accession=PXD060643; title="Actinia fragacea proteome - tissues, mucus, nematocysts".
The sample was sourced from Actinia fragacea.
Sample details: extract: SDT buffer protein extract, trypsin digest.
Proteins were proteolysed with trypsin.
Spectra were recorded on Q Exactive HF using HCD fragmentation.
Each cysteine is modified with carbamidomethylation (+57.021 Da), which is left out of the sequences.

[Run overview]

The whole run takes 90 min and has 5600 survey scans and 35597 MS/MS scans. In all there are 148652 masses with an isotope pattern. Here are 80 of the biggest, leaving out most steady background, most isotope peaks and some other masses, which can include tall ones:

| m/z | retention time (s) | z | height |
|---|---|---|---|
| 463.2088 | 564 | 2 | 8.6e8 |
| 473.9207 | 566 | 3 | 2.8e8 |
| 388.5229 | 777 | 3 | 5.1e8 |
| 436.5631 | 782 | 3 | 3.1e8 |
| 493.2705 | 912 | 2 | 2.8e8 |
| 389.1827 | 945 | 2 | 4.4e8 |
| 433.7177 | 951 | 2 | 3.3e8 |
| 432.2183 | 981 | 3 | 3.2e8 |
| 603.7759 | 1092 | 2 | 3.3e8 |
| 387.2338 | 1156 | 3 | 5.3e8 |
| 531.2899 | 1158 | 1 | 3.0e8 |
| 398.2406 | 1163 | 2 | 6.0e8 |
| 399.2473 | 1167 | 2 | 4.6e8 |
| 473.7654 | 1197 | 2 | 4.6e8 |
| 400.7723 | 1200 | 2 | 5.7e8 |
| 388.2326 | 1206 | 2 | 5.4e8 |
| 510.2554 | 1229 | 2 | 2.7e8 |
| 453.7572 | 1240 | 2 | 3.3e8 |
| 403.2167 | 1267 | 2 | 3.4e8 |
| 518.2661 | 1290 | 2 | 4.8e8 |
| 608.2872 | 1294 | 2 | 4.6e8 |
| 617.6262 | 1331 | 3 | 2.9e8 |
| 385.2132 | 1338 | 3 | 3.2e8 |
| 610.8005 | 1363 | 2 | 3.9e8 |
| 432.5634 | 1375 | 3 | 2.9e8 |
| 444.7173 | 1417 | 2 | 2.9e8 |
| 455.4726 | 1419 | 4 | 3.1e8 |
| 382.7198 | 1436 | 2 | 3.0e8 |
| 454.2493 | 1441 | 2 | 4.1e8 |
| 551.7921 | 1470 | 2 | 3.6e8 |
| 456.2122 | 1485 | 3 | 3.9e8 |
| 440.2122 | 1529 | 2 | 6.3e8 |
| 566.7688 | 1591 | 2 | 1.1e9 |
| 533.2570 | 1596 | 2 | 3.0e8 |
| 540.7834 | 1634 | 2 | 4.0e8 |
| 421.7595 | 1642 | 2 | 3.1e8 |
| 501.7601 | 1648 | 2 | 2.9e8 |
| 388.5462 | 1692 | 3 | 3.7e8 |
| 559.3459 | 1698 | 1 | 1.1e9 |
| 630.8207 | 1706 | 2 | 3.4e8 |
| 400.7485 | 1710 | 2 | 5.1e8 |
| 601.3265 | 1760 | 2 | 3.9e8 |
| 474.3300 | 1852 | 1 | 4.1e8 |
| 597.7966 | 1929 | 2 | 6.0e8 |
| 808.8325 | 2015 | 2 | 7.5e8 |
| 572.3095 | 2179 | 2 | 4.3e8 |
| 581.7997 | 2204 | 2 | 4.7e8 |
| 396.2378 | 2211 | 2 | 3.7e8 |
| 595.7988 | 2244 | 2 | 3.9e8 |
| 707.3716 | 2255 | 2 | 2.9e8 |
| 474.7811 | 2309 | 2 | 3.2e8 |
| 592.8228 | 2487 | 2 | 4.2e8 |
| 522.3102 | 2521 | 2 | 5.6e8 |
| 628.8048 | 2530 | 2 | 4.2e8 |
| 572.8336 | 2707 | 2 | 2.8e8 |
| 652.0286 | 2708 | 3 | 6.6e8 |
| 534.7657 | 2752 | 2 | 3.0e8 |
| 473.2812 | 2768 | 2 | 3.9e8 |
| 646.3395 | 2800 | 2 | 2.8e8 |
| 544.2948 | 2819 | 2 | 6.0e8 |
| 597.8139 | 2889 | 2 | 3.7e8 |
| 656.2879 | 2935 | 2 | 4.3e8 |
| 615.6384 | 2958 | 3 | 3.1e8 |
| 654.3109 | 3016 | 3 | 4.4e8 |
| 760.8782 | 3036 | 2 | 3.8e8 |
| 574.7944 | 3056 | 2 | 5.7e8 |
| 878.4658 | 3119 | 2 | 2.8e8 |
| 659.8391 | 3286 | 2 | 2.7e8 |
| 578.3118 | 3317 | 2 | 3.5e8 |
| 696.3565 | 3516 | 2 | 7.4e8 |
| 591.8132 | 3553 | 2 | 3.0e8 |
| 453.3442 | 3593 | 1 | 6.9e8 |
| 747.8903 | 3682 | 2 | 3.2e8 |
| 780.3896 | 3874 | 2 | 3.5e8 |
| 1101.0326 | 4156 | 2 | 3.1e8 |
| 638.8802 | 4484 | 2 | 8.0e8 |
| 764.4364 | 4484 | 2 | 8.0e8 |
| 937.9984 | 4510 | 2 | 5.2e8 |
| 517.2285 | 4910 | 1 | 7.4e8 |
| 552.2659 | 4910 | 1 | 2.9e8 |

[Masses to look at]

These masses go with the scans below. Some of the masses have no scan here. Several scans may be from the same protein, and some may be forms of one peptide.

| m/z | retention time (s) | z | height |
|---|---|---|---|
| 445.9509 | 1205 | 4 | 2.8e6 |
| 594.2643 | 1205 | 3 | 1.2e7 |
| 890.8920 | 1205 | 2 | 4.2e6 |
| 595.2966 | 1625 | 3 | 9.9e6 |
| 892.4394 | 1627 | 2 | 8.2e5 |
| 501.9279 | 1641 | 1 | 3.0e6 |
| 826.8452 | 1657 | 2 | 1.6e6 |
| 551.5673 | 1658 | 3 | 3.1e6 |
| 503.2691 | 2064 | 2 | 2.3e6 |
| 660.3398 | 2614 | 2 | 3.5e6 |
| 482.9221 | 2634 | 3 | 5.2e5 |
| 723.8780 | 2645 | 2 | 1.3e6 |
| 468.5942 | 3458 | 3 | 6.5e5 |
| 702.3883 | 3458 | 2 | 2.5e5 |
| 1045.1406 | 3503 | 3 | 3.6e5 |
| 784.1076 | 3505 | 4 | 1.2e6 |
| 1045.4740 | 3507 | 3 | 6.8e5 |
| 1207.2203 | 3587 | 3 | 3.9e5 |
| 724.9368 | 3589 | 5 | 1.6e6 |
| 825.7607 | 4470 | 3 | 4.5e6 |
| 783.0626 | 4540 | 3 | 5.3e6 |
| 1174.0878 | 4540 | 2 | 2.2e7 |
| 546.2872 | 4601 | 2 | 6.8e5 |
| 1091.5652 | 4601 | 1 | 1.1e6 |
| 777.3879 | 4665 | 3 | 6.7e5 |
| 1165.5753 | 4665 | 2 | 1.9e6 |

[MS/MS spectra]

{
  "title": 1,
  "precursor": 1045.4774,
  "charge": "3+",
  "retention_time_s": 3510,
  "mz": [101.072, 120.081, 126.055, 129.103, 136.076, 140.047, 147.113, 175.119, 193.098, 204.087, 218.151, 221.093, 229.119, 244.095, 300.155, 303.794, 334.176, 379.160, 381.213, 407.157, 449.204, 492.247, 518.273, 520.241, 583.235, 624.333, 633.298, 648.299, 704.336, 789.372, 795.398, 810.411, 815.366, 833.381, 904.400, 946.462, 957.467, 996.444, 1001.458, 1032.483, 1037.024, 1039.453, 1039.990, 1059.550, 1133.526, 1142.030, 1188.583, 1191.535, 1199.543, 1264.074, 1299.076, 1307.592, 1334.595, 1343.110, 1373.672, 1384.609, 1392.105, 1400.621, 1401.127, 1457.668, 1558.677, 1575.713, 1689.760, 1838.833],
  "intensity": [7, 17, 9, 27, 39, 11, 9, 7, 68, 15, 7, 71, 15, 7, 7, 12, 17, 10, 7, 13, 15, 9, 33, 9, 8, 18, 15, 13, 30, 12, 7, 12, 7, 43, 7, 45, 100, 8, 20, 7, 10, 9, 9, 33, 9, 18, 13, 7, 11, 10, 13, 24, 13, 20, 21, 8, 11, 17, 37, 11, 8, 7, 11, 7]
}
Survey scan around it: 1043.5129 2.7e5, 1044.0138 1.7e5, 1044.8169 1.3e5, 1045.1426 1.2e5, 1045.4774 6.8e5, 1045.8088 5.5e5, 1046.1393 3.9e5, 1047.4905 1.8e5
Interpreted peaks: 101.07 -> Q immonium; 120.08 -> F immonium; 129.10 -> y1-H2O; 136.08 -> Y immonium; 147.11 -> y1; 193.10 -> a2; 218.15 -> y2; 221.09 -> b2; 229.12 -> internal ID; 300.16 -> internal IDA; 334.18 -> b3; 381.21 -> y3; 449.20 -> b4; 492.25 -> a5; 518.27 -> y4; 520.24 -> b5; 633.30 -> y5; 704.34 -> y6; 815.37 -> y7-H2O; 833.38 -> y7; 946.46 -> y8; 1039.45 -> precursor-NH3^3+; 1039.99 -> y18^2+; 1059.55 -> y9; 1133.53 -> y20-NH3^2+; 1142.03 -> y20^2+; 1188.58 -> y10; 1199.54 -> y21^2+; 1264.07 -> y22^2+; 1299.08 -> y23-NH3^2+; 1307.59 -> y23^2+; 1334.60 -> y24-NH3^2+; 1343.11 -> y24^2+; 1373.67 -> y12; 1392.11 -> y25-NH3^2+; 1400.62 -> y25^2+; 1401.13 -> y25^2+ M+1; 1558.68 -> b14; 1575.71 -> y14; 1689.76 -> y15
Best candidate: GYIDASEDGFNKFNSDGQELIEADHYAK via the M+1 peak [99%]

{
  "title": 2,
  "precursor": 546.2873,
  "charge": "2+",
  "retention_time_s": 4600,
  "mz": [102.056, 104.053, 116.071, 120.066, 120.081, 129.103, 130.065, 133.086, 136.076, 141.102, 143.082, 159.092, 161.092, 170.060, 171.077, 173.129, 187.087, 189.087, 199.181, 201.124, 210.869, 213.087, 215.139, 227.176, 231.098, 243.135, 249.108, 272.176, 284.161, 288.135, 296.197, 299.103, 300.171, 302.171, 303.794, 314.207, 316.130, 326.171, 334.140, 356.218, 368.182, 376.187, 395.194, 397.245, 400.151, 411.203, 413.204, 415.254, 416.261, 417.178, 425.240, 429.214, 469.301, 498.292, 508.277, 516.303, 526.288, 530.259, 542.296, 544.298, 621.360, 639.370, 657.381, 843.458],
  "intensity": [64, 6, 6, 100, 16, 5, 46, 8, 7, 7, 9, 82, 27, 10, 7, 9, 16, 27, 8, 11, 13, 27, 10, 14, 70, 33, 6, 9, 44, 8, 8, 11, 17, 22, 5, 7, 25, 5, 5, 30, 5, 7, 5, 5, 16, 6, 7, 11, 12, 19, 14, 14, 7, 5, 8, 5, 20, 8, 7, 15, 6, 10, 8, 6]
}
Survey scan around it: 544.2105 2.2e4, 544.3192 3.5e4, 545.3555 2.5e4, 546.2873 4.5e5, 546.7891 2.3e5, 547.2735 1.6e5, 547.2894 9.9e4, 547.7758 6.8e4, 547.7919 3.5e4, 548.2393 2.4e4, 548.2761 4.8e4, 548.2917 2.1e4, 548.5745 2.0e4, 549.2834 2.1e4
Interpreted peaks: 102.06 -> y1-H2O; 120.07 -> y1; 159.09 -> W immonium; 161.09 -> a2; 171.08 -> b2-H2O; 173.13 -> internal SL-CO; 189.09 -> b2; 199.18 -> internal LL-CO; 201.12 -> internal SL; 215.14 -> internal LE-CO; 227.18 -> internal LL; 231.10 -> y2-H2O; 243.14 -> internal LE; 249.11 -> y2; 272.18 -> internal LW-CO; 284.16 -> b3-H2O; 288.14 -> internal WE-CO; 296.20 -> internal SLL-H2O; 300.17 -> internal LW; 302.17 -> b3; 314.21 -> internal SLL; 316.13 -> internal WE; 356.22 -> internal LLE; 397.25 -> b4-H2O; 411.20 -> internal ELW-H2O; 415.25 -> b4; 417.18 -> y3-H2O; 429.21 -> internal ELW; 469.30 -> internal LLEL; 516.30 -> a5; 526.29 -> b5-H2O; 530.26 -> y4-H2O; 542.30 -> internal LELW; 544.30 -> b5; 639.37 -> b6-H2O; 657.38 -> b6; 843.46 -> b7
Best candidate: TSLLELWET [99%]

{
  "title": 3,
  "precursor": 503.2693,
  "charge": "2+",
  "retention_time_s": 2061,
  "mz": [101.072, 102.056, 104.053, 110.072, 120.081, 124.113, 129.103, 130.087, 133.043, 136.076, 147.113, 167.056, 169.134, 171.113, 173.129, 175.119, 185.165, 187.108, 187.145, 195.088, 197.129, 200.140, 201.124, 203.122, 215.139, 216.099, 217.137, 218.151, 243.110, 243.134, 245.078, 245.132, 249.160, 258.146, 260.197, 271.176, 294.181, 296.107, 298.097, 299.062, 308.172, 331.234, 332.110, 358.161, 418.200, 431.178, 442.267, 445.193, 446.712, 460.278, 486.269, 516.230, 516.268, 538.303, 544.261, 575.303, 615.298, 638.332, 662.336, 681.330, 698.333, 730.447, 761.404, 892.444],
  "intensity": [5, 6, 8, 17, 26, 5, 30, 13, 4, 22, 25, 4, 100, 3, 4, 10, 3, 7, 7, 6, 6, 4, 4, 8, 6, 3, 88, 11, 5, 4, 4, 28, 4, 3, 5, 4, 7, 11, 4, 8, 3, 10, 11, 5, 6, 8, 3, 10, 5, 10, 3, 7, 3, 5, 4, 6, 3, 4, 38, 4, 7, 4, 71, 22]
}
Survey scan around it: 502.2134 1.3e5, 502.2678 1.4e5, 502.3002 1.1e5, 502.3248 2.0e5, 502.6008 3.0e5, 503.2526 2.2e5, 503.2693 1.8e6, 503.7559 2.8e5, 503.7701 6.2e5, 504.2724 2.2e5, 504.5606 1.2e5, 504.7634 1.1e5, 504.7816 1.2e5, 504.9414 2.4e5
Interpreted peaks: 102.06 -> E immonium; 104.05 -> M immonium; 129.10 -> y1-H2O; 130.09 -> y1-NH3; 147.11 -> y1; 187.11 -> internal VS; 200.14 -> y2-H2O; 201.12 -> y2-NH3; 215.14 -> internal EL-CO; 217.14 -> a2; 218.15 -> y2; 243.13 -> internal EL; 245.08 -> internal DE; 245.13 -> b2; 331.23 -> y3; 332.11 -> internal SDE; 358.16 -> internal DEL; 431.18 -> internal VSDE; 442.27 -> y4-H2O; 445.19 -> internal SDEL; 460.28 -> y4; 575.30 -> y5; 662.34 -> y6; 761.40 -> y7; 892.44 -> y8
Best candidate: LMVSDELAK [99%]

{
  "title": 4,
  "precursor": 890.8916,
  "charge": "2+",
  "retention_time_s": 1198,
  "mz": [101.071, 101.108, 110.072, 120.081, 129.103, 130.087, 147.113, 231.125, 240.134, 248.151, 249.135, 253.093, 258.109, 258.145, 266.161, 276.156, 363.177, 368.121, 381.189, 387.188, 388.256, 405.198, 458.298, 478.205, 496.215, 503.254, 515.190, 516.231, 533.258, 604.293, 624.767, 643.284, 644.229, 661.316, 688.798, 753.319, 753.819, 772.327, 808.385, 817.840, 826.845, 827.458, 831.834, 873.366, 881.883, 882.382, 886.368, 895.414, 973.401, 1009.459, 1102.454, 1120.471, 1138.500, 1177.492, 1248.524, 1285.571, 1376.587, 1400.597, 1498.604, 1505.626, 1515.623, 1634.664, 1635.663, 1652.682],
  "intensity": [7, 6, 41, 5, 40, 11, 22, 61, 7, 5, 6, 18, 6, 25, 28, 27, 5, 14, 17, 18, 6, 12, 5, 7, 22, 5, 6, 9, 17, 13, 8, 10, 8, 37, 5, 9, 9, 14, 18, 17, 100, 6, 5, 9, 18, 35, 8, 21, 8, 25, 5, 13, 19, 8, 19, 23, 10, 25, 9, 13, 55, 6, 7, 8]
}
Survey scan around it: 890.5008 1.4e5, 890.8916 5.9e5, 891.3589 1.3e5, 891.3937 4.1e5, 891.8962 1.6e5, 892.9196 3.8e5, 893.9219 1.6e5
Interpreted peaks: 101.07 -> Q immonium; 101.11 -> a1; 110.07 -> H immonium; 120.08 -> F immonium; 129.10 -> y1-H2O; 130.09 -> y1-NH3; 147.11 -> y1; 248.15 -> b2-H2O; 249.14 -> b2-NH3; 253.09 -> internal HD; 258.11 -> internal QE; 258.15 -> y2-H2O; 266.16 -> b2; 276.16 -> y2; 363.18 -> b3-H2O; 368.12 -> internal HDD; 381.19 -> b3; 387.19 -> y3-H2O; 405.20 -> y3; 478.21 -> b4-H2O; 496.22 -> b4; 515.19 -> internal HDDF; 516.23 -> y4-NH3; 533.26 -> y4; 604.29 -> y5; 624.77 -> b11^2+; 643.28 -> b5; 661.32 -> y6; 688.80 -> b12^2+; 753.32 -> b13^2+; 753.82 -> b13^2+ M+1; 772.33 -> b6; 808.39 -> y7; 817.84 -> b14^2+; 826.85 -> y14^2+; 881.88 -> precursor-H2O^2+; 882.38 -> precursor-NH3^2+; 886.37 -> b7; 895.41 -> y8; 973.40 -> b8; 1009.46 -> y9; 1102.45 -> b9-H2O; 1120.47 -> b9; 1138.50 -> y10; 1177.49 -> b10; 1248.52 -> b11; 1285.57 -> y11; 1376.59 -> b12; 1400.60 -> y12; 1498.60 -> y13-NH3; 1505.63 -> b13; 1515.62 -> y13; 1634.66 -> b14; 1635.66 -> y14-NH3; 1652.68 -> y14
Best candidate: KHDDFENSFGAQEEK [99%]

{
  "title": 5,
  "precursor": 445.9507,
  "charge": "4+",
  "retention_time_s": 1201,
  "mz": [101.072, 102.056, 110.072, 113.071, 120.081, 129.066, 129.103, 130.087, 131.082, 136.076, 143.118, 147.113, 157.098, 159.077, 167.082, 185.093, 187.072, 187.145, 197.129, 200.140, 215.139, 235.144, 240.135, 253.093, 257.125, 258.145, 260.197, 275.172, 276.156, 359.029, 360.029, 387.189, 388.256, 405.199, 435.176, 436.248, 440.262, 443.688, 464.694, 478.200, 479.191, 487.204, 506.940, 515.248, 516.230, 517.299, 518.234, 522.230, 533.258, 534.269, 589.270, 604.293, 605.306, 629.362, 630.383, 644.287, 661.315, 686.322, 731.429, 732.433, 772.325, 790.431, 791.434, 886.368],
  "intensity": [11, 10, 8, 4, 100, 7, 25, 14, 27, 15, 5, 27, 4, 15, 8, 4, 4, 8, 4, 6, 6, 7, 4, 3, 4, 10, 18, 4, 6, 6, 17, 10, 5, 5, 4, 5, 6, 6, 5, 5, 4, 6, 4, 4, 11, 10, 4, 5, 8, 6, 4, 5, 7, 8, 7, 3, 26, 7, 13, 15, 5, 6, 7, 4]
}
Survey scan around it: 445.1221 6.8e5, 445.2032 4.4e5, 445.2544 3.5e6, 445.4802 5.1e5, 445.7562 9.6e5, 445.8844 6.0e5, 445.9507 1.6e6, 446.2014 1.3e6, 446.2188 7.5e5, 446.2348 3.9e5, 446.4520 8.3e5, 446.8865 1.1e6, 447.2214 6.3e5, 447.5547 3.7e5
Same neutral mass as scan 4, at another charge and at about the same time. Recurring here: that scan's b6, b7, y1, y2, y3, y4, y5 and y6.
Interpreted peaks: 101.07 -> Q immonium; 102.06 -> E immonium; 110.07 -> H immonium; 120.08 -> F immonium; 129.07 -> internal GA; 129.10 -> y1-H2O; 130.09 -> y1-NH3; 147.11 -> y1; 253.09 -> internal HD; 257.13 -> internal GAQ; 258.15 -> y2-H2O; 276.16 -> y2; 387.19 -> y3-H2O; 405.20 -> y3; 435.18 -> b7-NH3^2+; 443.69 -> b7^2+; 478.20 -> b4-H2O; 479.19 -> b4-NH3; 487.20 -> b8^2+; 515.25 -> y4-H2O; 516.23 -> y4-NH3; 533.26 -> y4; 604.29 -> y5; 644.29 -> y6-NH3; 661.32 -> y6; 772.33 -> b6; 886.37 -> b7
Best candidate: KHDDFENSFGAQEEK [99%]

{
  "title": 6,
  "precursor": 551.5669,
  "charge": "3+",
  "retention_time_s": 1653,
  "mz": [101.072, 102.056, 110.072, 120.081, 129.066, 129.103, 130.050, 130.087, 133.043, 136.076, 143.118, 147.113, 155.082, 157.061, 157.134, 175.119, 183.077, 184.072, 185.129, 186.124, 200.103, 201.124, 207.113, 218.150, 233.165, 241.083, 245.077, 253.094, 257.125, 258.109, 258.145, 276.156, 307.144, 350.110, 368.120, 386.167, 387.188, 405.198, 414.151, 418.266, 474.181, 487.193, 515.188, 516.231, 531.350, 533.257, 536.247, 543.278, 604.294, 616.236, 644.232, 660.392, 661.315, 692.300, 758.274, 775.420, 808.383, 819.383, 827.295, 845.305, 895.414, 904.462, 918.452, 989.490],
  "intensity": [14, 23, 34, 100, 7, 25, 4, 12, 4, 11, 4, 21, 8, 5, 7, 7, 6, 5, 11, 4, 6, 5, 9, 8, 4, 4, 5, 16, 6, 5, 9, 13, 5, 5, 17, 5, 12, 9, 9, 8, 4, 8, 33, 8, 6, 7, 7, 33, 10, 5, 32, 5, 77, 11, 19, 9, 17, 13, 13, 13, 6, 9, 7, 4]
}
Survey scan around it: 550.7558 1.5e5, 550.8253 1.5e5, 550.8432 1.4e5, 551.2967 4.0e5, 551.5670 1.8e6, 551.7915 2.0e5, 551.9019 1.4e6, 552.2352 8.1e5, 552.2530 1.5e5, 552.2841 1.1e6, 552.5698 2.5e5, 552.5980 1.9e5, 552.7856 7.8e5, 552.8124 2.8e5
Against scan 4, the neutral mass is about 128.09 Da lighter. Shared peaks include scan 4's y1, y2, y3, y4, y5, y6, y7 and y8. Shifted by that mass: that scan's b3 to 253.09 (b2 here), b4 to 368.12 (b3 here), b5 to 515.19 (b4 here), b6 to 644.23 (b5 here), b7 to 758.27 (b6 here).
Interpreted peaks: 101.07 -> Q immonium; 102.06 -> E immonium; 110.07 -> H immonium; 120.08 -> F immonium; 129.07 -> internal GA; 129.10 -> y1-H2O; 130.09 -> y1-NH3; 147.11 -> y1; 200.10 -> internal AQ; 253.09 -> b2; 257.13 -> internal GAQ; 258.11 -> internal QE; 258.15 -> y2-H2O; 276.16 -> y2; 350.11 -> b3-H2O; 368.12 -> b3; 386.17 -> internal GAQE; 387.19 -> y3-H2O; 405.20 -> y3; 414.15 -> b7-H2O^2+; 487.19 -> a4; 515.19 -> b4; 516.23 -> y4-NH3; 533.26 -> y4; 604.29 -> y5; 616.24 -> b11-NH3^2+; 644.23 -> b5; 661.32 -> y6; 758.27 -> b6; 808.38 -> y7; 827.30 -> b7-H2O; 845.31 -> b7; 895.41 -> y8
Best candidate: HDDFENSFGAQEEK [99%]

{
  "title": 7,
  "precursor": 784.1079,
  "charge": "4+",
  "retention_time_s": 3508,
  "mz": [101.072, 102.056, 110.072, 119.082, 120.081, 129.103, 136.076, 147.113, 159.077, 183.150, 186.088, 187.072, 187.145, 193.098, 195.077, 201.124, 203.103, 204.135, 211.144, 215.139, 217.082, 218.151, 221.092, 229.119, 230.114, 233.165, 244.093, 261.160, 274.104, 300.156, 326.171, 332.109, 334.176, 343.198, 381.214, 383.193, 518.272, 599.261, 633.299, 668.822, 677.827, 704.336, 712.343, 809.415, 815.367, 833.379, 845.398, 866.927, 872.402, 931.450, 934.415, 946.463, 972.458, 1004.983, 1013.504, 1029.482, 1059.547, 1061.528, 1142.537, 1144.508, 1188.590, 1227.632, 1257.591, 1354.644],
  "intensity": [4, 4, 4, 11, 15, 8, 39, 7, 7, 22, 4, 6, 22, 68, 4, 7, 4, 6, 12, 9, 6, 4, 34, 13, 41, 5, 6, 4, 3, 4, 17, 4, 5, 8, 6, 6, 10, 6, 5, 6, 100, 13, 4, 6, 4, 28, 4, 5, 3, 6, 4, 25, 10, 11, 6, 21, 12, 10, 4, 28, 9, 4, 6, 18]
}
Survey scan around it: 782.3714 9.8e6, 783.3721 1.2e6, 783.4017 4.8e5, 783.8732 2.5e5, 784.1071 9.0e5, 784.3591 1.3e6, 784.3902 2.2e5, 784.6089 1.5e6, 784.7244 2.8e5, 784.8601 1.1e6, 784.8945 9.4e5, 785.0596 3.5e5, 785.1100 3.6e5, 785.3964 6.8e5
Interpreted peaks: 101.07 -> Q immonium; 102.06 -> E immonium; 110.07 -> H immonium; 120.08 -> F immonium; 129.10 -> y1-H2O; 136.08 -> Y immonium; 147.11 -> y1; 193.10 -> a2; 201.12 -> y2-NH3; 218.15 -> y2; 221.09 -> b2; 274.10 -> internal DAS; 300.16 -> internal IDA; 332.11 -> internal SED; 334.18 -> b3; 381.21 -> y3; 518.27 -> y4; 633.30 -> y5; 704.34 -> y6; 815.37 -> y7-H2O; 833.38 -> y7; 845.40 -> y15^2+; 946.46 -> y8; 1059.55 -> y9; 1188.59 -> y10
Best candidate: GYIDASEDGFNKFNSDGQELIEADHYAK [90%]

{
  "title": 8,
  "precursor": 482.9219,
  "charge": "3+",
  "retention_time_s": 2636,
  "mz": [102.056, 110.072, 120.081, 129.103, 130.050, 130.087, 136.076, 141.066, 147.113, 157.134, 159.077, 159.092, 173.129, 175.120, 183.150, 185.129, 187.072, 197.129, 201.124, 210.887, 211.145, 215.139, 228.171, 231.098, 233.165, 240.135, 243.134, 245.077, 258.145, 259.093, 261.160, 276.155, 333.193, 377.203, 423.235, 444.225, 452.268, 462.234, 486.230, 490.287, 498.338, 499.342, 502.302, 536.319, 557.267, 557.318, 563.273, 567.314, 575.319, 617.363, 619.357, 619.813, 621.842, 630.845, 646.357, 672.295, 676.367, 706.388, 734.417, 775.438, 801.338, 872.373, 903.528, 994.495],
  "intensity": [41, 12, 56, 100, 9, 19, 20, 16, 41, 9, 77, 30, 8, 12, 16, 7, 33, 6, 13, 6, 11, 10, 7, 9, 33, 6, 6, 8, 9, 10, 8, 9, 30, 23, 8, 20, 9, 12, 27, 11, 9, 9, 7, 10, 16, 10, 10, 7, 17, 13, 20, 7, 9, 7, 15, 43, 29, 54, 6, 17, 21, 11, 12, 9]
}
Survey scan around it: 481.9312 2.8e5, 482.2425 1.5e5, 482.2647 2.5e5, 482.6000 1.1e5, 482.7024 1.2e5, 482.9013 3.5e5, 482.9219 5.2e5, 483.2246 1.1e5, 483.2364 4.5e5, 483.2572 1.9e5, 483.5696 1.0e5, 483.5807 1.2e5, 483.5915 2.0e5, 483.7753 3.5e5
Interpreted peaks: 102.06 -> E immonium; 129.10 -> y1-H2O; 130.09 -> y1-NH3; 147.11 -> y1; 159.08 -> a2; 159.09 -> W immonium; 187.07 -> b2; 258.15 -> y2-H2O; 276.16 -> y2; 377.20 -> y3; 452.27 -> y7^2+; 490.29 -> y4; 557.32 -> y9-H2O^2+; 621.84 -> y10-H2O^2+; 630.85 -> y10^2+; 676.37 -> y5; 775.44 -> y6; 903.53 -> y7
Best candidate: DAEEVKVWITEK [99%]

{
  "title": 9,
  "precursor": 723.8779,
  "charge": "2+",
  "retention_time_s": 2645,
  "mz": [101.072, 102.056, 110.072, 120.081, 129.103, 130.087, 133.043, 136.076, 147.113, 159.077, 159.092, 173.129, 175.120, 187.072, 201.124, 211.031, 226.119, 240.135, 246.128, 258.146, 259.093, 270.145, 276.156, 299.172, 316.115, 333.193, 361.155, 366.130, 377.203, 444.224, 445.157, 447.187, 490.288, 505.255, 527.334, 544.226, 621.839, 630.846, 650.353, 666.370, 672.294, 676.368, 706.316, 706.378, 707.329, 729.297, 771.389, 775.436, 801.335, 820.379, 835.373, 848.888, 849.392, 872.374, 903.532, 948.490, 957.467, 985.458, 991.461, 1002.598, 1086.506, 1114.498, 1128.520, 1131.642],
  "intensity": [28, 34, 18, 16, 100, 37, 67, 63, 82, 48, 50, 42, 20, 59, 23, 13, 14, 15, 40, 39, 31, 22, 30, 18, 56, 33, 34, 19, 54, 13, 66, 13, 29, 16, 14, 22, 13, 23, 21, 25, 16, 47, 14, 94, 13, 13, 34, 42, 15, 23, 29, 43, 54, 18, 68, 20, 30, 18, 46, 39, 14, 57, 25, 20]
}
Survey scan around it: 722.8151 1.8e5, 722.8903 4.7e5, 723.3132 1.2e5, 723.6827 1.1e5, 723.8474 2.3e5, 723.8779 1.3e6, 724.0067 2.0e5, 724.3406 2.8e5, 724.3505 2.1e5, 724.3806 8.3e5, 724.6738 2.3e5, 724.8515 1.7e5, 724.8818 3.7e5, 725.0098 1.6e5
Same neutral mass as scan 8, in a different charge state and at about the same time. Recurring here: scan 8's y1, y2, y3, y4, y5, y6, y7 and y10^2+.
Interpreted peaks: 102.06 -> E immonium; 129.10 -> y1-H2O; 130.09 -> y1-NH3; 147.11 -> y1; 159.08 -> a2; 159.09 -> W immonium; 187.07 -> b2; 258.15 -> y2-H2O; 259.09 -> internal EE; 276.16 -> y2; 316.12 -> b3; 377.20 -> y3; 445.16 -> b4; 490.29 -> y4; 527.33 -> internal KVWI; 544.23 -> b5; 621.84 -> y10-H2O^2+; 630.85 -> y10^2+; 666.37 -> y11^2+; 676.37 -> y5; 771.39 -> b7; 775.44 -> y6; 903.53 -> y7; 957.47 -> b8; 1002.60 -> y8; 1131.64 -> y9
Best candidate: DAEEVKVWITEK [99%]

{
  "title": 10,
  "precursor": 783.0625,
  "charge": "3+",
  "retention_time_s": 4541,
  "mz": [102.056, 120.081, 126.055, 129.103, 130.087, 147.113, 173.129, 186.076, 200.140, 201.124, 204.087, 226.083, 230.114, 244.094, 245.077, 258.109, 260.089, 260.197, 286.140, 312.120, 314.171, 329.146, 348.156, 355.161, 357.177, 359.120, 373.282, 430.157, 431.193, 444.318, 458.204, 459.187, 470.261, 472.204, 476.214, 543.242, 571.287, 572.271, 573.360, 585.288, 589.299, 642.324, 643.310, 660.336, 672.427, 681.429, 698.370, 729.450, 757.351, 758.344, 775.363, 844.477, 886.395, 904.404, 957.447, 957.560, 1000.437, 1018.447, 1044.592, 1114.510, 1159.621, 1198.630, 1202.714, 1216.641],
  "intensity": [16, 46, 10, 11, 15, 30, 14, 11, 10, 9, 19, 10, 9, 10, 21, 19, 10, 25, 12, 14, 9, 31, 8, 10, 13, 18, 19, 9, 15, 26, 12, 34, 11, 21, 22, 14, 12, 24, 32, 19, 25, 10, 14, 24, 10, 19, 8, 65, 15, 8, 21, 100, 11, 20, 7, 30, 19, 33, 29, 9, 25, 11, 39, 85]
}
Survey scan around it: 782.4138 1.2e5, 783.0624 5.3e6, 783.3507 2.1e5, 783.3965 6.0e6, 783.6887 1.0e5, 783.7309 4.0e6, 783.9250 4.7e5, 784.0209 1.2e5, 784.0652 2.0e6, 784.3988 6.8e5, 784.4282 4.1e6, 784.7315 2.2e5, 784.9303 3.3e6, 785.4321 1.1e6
Interpreted peaks: 102.06 -> E immonium; 120.08 -> F immonium; 129.10 -> y1-H2O; 130.09 -> y1-NH3; 147.11 -> y1; 173.13 -> internal SL-CO; 201.12 -> internal SL; 226.08 -> internal EN-H2O; 230.11 -> a2; 244.09 -> internal EN; 245.08 -> internal DE; 258.11 -> b2; 260.09 -> internal GDS; 260.20 -> y2; 286.14 -> internal LGD; 312.12 -> b3-NH3; 314.17 -> internal EAL; 329.15 -> b3; 348.16 -> internal EAF; 357.18 -> internal ENL; 359.12 -> internal DEN; 373.28 -> y3; 430.16 -> internal ADEN; 444.32 -> y4; 458.20 -> b4-H2O; 459.19 -> b4-NH3; 472.20 -> internal DENL; 476.21 -> b4; 571.29 -> b5-H2O; 572.27 -> b5-NH3; 573.36 -> y5; 589.30 -> b5; 642.32 -> b6-H2O; 643.31 -> b6-NH3; 660.34 -> b6; 672.43 -> y6; 729.45 -> y7; 757.35 -> b7-H2O; 775.36 -> b7; 844.48 -> y8; 886.40 -> b8-H2O; 904.40 -> b8; 957.56 -> y9; 1000.44 -> b9-H2O; 1018.45 -> b9; 1044.59 -> y10; 1114.51 -> b10-NH3; 1159.62 -> y11; 1198.63 -> y12-H2O; 1216.64 -> y12
Best candidate: QEAFLADENLGDSLDGVEALIK [99%]

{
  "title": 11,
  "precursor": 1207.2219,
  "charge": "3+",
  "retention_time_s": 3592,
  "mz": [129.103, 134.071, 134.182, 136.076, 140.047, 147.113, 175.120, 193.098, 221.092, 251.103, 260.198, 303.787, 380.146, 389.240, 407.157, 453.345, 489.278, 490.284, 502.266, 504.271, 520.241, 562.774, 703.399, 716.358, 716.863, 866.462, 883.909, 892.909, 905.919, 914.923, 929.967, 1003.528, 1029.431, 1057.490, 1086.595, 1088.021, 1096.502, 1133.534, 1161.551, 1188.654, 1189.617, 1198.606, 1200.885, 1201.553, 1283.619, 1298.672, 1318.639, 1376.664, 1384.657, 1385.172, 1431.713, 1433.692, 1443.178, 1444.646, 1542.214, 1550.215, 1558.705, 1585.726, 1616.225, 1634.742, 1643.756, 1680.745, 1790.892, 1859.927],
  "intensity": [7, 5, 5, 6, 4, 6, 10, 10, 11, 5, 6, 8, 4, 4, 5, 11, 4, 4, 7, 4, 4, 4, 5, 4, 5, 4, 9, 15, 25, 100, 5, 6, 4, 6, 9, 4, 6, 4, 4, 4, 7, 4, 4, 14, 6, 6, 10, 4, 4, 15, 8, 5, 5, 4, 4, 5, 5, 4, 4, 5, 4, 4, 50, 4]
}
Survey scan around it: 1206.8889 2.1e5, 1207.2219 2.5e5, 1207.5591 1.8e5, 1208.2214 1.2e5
Interpreted peaks: 129.10 -> y1-H2O; 136.08 -> Y immonium; 147.11 -> y1; 193.10 -> a2; 221.09 -> b2; 260.20 -> y2; 389.24 -> y3; 502.27 -> y8^2+; 504.27 -> y4; 520.24 -> b5; 703.40 -> y6; 716.36 -> y12^2+; 716.86 -> y12^2+ M+1; 866.46 -> y7; 929.97 -> y16^2+; 1003.53 -> y8; 1029.43 -> b19-NH3^2+; 1088.02 -> y19^2+; 1133.53 -> y30^3+; 1161.55 -> y20^2+; 1200.89 -> precursor-H2O^3+; 1318.64 -> y11; 1384.66 -> y24^2+; 1431.71 -> y12; 1444.65 -> b13; 1550.22 -> y27^2+; 1558.71 -> b14; 1585.73 -> y28^2+; 1634.74 -> y29-NH3^2+
Best candidate: GYIDASEDGFNKFNSDGQELIEADHYAKDEIK via the M+1 peak [75%] or GYIDASEDGFN[Deamidated]KFNSDGQELIEADHYAKDEIK [10%]

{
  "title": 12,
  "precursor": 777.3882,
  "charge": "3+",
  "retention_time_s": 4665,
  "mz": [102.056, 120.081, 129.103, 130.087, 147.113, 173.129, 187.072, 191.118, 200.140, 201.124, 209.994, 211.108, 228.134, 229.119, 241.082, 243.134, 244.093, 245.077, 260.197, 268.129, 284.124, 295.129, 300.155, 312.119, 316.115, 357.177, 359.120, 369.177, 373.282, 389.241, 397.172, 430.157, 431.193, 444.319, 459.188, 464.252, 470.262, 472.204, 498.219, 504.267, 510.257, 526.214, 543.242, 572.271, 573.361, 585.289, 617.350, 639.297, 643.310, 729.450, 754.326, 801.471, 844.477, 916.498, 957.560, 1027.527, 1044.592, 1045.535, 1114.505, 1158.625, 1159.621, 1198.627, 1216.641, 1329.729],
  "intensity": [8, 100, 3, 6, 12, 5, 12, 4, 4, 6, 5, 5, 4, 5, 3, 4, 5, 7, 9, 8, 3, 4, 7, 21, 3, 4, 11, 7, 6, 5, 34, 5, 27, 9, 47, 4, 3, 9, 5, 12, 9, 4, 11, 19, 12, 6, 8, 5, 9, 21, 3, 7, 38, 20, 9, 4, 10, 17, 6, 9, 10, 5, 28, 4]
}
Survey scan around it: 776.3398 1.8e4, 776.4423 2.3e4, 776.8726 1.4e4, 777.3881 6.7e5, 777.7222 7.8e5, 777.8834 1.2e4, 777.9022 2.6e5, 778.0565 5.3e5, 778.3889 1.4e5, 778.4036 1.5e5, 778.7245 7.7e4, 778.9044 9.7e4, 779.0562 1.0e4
Compared with scan 10, the neutral mass is about 17.02 Da lighter. Recurring here: scan 10's y4, y5, y7, y8, y9, y10, y11 and y12. Shifted by that mass: scan 10's b2 to 241.08, b3 to 312.12, b4 to 459.19, b5 to 572.27, b6 to 643.31.
Interpreted peaks: 102.06 -> E immonium; 120.08 -> F immonium; 129.10 -> y1-H2O; 130.09 -> y1-NH3; 147.11 -> y1; 173.13 -> internal SL-CO; 187.07 -> internal AD; 200.14 -> internal NL-CO; 201.12 -> internal SL; 228.13 -> internal NL; 229.12 -> internal LD; 241.08 -> b2; 244.09 -> internal EN; 245.08 -> internal DE; 260.20 -> y2; 284.12 -> a3; 300.16 -> internal LAD; 312.12 -> b3; 316.12 -> internal ADE; 357.18 -> internal ENL; 359.12 -> internal DEN; 373.28 -> y3; 430.16 -> internal ADEN; 431.19 -> a4; 444.32 -> y4; 459.19 -> b4; 472.20 -> internal DENL; 572.27 -> b5; 573.36 -> y5; 643.31 -> b6; 729.45 -> y7; 844.48 -> y8; 957.56 -> y9; 1044.59 -> y10; 1045.54 -> y20^2+; 1114.51 -> b10; 1159.62 -> y11; 1198.63 -> y12-H2O; 1216.64 -> y12; 1329.73 -> y13
Best candidate: [Gln->pyro-Glu]-QEAFLADENLGDSLDGVEALIK [99%]

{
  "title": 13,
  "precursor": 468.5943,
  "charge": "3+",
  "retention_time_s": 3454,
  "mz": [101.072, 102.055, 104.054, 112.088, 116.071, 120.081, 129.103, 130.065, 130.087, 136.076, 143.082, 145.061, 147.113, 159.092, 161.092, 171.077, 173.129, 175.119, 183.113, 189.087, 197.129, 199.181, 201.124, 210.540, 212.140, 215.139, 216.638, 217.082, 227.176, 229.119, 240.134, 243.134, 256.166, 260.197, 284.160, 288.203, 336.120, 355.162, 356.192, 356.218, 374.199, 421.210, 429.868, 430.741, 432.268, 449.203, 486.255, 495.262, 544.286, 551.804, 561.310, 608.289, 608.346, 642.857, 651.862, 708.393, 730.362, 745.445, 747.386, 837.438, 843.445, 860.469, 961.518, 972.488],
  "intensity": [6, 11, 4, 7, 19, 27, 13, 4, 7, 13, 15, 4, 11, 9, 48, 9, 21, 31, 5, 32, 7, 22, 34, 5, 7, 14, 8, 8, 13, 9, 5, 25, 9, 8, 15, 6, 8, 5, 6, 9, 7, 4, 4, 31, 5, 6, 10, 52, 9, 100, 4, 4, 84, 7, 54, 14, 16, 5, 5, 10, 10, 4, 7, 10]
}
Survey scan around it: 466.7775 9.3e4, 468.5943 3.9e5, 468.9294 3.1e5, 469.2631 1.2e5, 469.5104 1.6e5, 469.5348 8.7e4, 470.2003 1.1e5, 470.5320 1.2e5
Compared with scan 2, the neutral mass is about 312.20 Da heavier. The peaks in common include scan 2's b2. Shifted by that mass: scan 2's y1 to 432.27 (y3 here), y2 to 561.31 (y4 here).
Interpreted peaks: 102.06 -> E immonium; 112.09 -> R-NH3 immonium; 159.09 -> W immonium; 161.09 -> a2; 171.08 -> b2-H2O; 173.13 -> internal SL-CO; 175.12 -> y1; 183.11 -> internal SL-H2O; 189.09 -> b2; 199.18 -> internal LL-CO; 201.12 -> internal SL; 215.14 -> internal LE-CO; 216.64 -> y3^2+; 227.18 -> internal LL; 243.13 -> internal LE; 284.16 -> b3-H2O; 356.22 -> internal LLE; 374.20 -> y5^2+; 430.74 -> y6^2+; 432.27 -> y3; 486.26 -> y7-H2O^2+; 495.26 -> y7^2+; 544.29 -> y4-NH3; 551.80 -> y8^2+; 561.31 -> y4; 608.35 -> y9^2+; 642.86 -> y10-H2O^2+; 651.86 -> y10^2+; 730.36 -> y5-NH3; 747.39 -> y5; 860.47 -> y6
Best candidate: TSLLELWETRR [99%]

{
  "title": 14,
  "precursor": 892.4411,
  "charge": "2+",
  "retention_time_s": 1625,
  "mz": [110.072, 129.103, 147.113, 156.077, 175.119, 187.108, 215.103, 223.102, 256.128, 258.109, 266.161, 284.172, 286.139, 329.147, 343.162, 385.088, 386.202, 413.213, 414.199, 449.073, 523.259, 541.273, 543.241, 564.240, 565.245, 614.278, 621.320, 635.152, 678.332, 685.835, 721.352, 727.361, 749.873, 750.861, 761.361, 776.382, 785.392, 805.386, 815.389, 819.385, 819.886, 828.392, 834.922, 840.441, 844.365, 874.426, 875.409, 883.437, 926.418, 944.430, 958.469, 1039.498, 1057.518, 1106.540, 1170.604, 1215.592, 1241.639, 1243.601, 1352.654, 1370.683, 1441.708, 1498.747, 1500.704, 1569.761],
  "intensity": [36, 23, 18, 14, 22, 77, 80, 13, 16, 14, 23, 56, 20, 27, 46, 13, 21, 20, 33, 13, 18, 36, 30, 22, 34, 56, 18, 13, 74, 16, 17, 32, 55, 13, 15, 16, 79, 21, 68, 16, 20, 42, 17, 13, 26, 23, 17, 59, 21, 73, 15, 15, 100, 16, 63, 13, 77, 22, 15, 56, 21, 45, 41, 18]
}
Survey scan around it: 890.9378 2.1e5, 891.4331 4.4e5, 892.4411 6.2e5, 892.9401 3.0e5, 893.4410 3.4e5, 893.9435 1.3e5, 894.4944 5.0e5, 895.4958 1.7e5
Interpreted peaks: 110.07 -> H immonium; 129.10 -> y1-H2O; 147.11 -> y1; 187.11 -> a2; 215.10 -> b2; 258.11 -> internal QE; 266.16 -> y2-H2O; 284.17 -> y2; 286.14 -> b3; 329.15 -> internal AGAE; 343.16 -> b4; 386.20 -> a5; 413.21 -> y3; 414.20 -> b5; 523.26 -> y4-H2O; 541.27 -> y4; 543.24 -> b6; 614.28 -> b7; 621.32 -> y10^2+; 678.33 -> y5; 685.84 -> y11^2+; 727.36 -> b8; 749.87 -> y13^2+; 750.86 -> b14^2+; 776.38 -> y14-H2O^2+; 785.39 -> y14^2+; 815.39 -> y6; 819.39 -> b15^2+; 819.89 -> b15^2+ M+1; 834.92 -> y15^2+; 840.44 -> b9; 883.44 -> precursor-H2O^2+; 926.42 -> y7-H2O; 944.43 -> y7; 1039.50 -> y8-H2O; 1057.52 -> y8; 1106.54 -> b11; 1170.60 -> y9; 1241.64 -> y10; 1243.60 -> b12; 1352.65 -> y11-H2O; 1370.68 -> y11; 1441.71 -> y12; 1498.75 -> y13; 1500.70 -> b14; 1569.76 -> y14
Best candidate: DVAGAEALLEHHQEHK [99%]

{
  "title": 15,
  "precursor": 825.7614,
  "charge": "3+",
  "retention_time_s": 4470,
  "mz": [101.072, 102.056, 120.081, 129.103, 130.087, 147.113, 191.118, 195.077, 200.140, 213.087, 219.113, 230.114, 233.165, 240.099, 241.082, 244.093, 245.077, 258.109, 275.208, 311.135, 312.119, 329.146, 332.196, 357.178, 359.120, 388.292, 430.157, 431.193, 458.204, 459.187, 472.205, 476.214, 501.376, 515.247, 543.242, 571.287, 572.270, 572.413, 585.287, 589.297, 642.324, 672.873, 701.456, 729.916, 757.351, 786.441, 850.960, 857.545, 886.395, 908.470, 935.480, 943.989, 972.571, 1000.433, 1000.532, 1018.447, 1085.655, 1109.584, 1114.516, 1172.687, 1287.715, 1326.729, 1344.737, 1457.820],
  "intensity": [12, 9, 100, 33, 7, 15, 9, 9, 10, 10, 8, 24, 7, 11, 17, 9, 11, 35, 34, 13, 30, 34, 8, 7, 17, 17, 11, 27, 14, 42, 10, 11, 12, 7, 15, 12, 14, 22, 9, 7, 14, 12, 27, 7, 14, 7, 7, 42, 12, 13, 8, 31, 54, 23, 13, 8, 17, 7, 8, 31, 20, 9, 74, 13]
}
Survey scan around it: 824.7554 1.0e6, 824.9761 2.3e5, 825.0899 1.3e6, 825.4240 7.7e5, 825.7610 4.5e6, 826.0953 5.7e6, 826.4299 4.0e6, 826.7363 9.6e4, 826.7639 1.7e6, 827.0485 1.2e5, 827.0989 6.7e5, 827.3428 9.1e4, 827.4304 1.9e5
Against scan 10, the neutral mass is about 128.10 Da heavier. Shared peaks include scan 10's b2, b3, b4, b5, b9 and y1. Shifted by that mass: that scan's y2 to 388.29 (y3 here), y3 to 501.38 (y4 here), y4 to 572.41 (y5 here), y5 to 701.46 (y6 here), y7 to 857.55 (y8 here).
Interpreted peaks: 101.07 -> a1; 102.06 -> E immonium; 120.08 -> F immonium; 129.10 -> y1-H2O; 130.09 -> y1-NH3; 147.11 -> y1; 191.12 -> internal AF-CO; 219.11 -> internal AF; 230.11 -> a2; 240.10 -> b2-H2O; 241.08 -> b2-NH3; 244.09 -> internal EN; 245.08 -> internal DE; 258.11 -> b2; 275.21 -> y2; 311.14 -> b3-H2O; 312.12 -> b3-NH3; 329.15 -> b3; 332.20 -> internal AFL; 357.18 -> internal ENL; 359.12 -> internal DEN; 388.29 -> y3; 430.16 -> internal ADEN; 458.20 -> b4-H2O; 459.19 -> b4-NH3; 472.21 -> internal DENL; 476.21 -> b4; 501.38 -> y4; 571.29 -> b5-H2O; 572.27 -> b5-NH3; 572.41 -> y5; 589.30 -> b5; 642.32 -> b6-H2O; 672.87 -> y13^2+; 701.46 -> y6; 757.35 -> b7-H2O; 786.44 -> y15^2+; 850.96 -> y16^2+; 857.55 -> y8; 886.40 -> b8-H2O; 908.47 -> y17^2+; 935.48 -> y18-NH3^2+; 943.99 -> y18^2+; 972.57 -> y9; 1000.43 -> b9-H2O; 1000.53 -> y19^2+; 1018.45 -> b9; 1085.66 -> y10; 1109.58 -> y21^2+; 1172.69 -> y11; 1287.72 -> y12; 1326.73 -> y13-H2O; 1344.74 -> y13; 1457.82 -> y14
Best candidate: QEAFLADENLGDSLDGVEALIKK [99%]

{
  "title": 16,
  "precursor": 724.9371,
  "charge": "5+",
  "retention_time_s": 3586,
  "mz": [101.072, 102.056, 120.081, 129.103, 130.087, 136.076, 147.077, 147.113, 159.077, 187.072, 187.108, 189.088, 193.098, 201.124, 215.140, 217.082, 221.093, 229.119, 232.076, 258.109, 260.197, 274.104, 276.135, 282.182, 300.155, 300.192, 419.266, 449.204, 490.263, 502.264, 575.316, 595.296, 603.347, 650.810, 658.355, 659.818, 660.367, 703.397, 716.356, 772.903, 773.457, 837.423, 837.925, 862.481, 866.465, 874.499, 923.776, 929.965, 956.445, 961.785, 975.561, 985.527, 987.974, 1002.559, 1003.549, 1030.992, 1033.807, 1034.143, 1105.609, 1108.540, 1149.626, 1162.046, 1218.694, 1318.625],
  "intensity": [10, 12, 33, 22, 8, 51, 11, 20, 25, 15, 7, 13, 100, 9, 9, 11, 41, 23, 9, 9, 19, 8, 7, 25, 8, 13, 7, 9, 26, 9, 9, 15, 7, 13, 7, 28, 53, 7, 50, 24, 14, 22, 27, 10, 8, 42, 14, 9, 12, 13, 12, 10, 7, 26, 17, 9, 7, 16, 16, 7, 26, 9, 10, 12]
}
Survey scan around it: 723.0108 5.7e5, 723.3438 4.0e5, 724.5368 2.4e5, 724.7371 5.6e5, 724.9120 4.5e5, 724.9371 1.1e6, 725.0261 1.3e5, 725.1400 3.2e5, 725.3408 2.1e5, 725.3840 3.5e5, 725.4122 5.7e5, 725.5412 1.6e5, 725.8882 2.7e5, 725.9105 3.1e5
Interpreted peaks: 101.07 -> Q immonium; 102.06 -> E immonium; 120.08 -> F immonium; 129.10 -> y1-H2O; 130.09 -> y1-NH3; 136.08 -> Y immonium; 147.11 -> y1; 159.08 -> internal AS; 187.07 -> internal DA; 189.09 -> internal SE-CO; 193.10 -> a2; 201.12 -> internal ID-CO; 217.08 -> internal SE; 221.09 -> b2; 229.12 -> internal ID; 258.11 -> internal QE; 260.20 -> y2; 274.10 -> internal DAS; 300.16 -> internal IDA; 449.20 -> b4; 502.26 -> y8^2+; 595.30 -> y10^2+; 650.81 -> y11-H2O^2+; 659.82 -> y11^2+; 703.40 -> y6; 716.36 -> y12^2+; 772.90 -> y13^2+; 837.42 -> y14^2+; 837.93 -> y14^2+ M+1; 866.47 -> y7; 923.78 -> y24^3+; 929.97 -> y16^2+; 1030.99 -> y18^2+; 1034.14 -> y27^3+; 1162.05 -> y20^2+; 1318.63 -> y11
Best candidate: GYIDASEDGFNKFN[Deamidated]SDGQELIEADHYAKDEIK via the M+1 peak [50%] or GYIDASEDGFNKFNSDGQELIEADHYAKDEIK via the M+2 peak [30%] or GYIDASEDGFN[Deamidated]KFNSDGQELIEADHYAKDEIK via the M+1 peak [10%]

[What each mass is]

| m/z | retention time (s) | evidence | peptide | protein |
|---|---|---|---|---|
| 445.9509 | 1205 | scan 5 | KHDDFENSFGAQEEK | Spectrin alpha chain, non-erythrocytic 1-like (A0A6P8J9G7) |
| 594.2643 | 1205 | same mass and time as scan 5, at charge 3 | KHDDFENSFGAQEEK | Spectrin alpha chain, non-erythrocytic 1-like (A0A6P8J9G7) |
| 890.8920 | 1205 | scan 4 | KHDDFENSFGAQEEK | Spectrin alpha chain, non-erythrocytic 1-like (A0A6P8J9G7) |
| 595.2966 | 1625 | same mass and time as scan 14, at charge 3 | DVAGAEALLEHHQEHK | Spectrin alpha chain, non-erythrocytic 1-like (A0A6P8J9G7) |
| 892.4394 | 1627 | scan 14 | DVAGAEALLEHHQEHK | Spectrin alpha chain, non-erythrocytic 1-like (A0A6P8J9G7) |
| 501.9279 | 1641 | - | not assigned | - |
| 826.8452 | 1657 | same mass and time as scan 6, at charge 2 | HDDFENSFGAQEEK | Spectrin alpha chain, non-erythrocytic 1-like (A0A6P8J9G7) |
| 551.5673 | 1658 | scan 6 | HDDFENSFGAQEEK | Spectrin alpha chain, non-erythrocytic 1-like (A0A6P8J9G7) |
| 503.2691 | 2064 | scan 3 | LMVSDELAK | Spectrin alpha chain, non-erythrocytic 1-like (A0A6P8J9G7) |
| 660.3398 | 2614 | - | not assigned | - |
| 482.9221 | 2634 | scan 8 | DAEEVKVWITEK | Spectrin alpha chain, non-erythrocytic 1-like (A0A6P8J9G7) |
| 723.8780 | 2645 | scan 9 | DAEEVKVWITEK | Spectrin alpha chain, non-erythrocytic 1-like (A0A6P8J9G7) |
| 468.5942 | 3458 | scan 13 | TSLLELWETRR | Spectrin alpha chain, non-erythrocytic 1-like (A0A6P8J9G7) |
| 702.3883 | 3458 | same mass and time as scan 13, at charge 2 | TSLLELWETRR | Spectrin alpha chain, non-erythrocytic 1-like (A0A6P8J9G7) |
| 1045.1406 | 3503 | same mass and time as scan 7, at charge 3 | GYIDASEDGFNKFNSDGQELIEADHYAK | Spectrin alpha chain, non-erythrocytic 1-like (A0A6P8J9G7) |
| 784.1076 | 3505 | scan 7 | GYIDASEDGFNKFNSDGQELIEADHYAK | Spectrin alpha chain, non-erythrocytic 1-like (A0A6P8J9G7) |
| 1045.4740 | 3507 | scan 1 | GYIDASEDGFNKFNSDGQELIEADHYAK via the M+1 peak | Spectrin alpha chain, non-erythrocytic 1-like (A0A6P8J9G7) |
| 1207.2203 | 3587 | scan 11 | GYIDASEDGFNKFNSDGQELIEADHYAKDEIK via the M+1 peak (modification uncertain) | Spectrin alpha chain, non-erythrocytic 1-like (A0A6P8J9G7) |
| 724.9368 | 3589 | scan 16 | GYIDASEDGFNKFN[Deamidated]SDGQELIEADHYAKDEIK via the M+1 peak (uncertain) | Spectrin alpha chain, non-erythrocytic 1-like (A0A6P8J9G7) |
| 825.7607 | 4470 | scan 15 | QEAFLADENLGDSLDGVEALIKK | Spectrin alpha chain, non-erythrocytic 1-like (A0A6P8J9G7) |
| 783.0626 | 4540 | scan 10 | QEAFLADENLGDSLDGVEALIK | Spectrin alpha chain, non-erythrocytic 1-like (A0A6P8J9G7) |
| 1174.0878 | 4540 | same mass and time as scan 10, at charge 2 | QEAFLADENLGDSLDGVEALIK | Spectrin alpha chain, non-erythrocytic 1-like (A0A6P8J9G7) |
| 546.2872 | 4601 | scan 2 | TSLLELWET | Spectrin alpha chain, non-erythrocytic 1-like (A0A6P8J9G7) |
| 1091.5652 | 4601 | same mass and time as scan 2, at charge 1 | TSLLELWET | Spectrin alpha chain, non-erythrocytic 1-like (A0A6P8J9G7) |
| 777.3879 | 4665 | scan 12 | [Gln->pyro-Glu]-QEAFLADENLGDSLDGVEALIK | Spectrin alpha chain, non-erythrocytic 1-like (A0A6P8J9G7) |
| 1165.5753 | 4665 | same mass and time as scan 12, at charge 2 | [Gln->pyro-Glu]-QEAFLADENLGDSLDGVEALIK | Spectrin alpha chain, non-erythrocytic 1-like (A0A6P8J9G7) |

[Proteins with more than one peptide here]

- Scans 1, 2, 3, 4, 5, 6, 7, 8, 9, 10, 11, 12, 13, 14, 15 and 16: 11 peptides of Spectrin alpha chain, non-erythrocytic 1-like (LOC116308157, A0A6P8J9G7, Actinia tenebrosa). These scans cover residues 386-442, 453-463, 489-525 and 584-595 of its 2414 residues.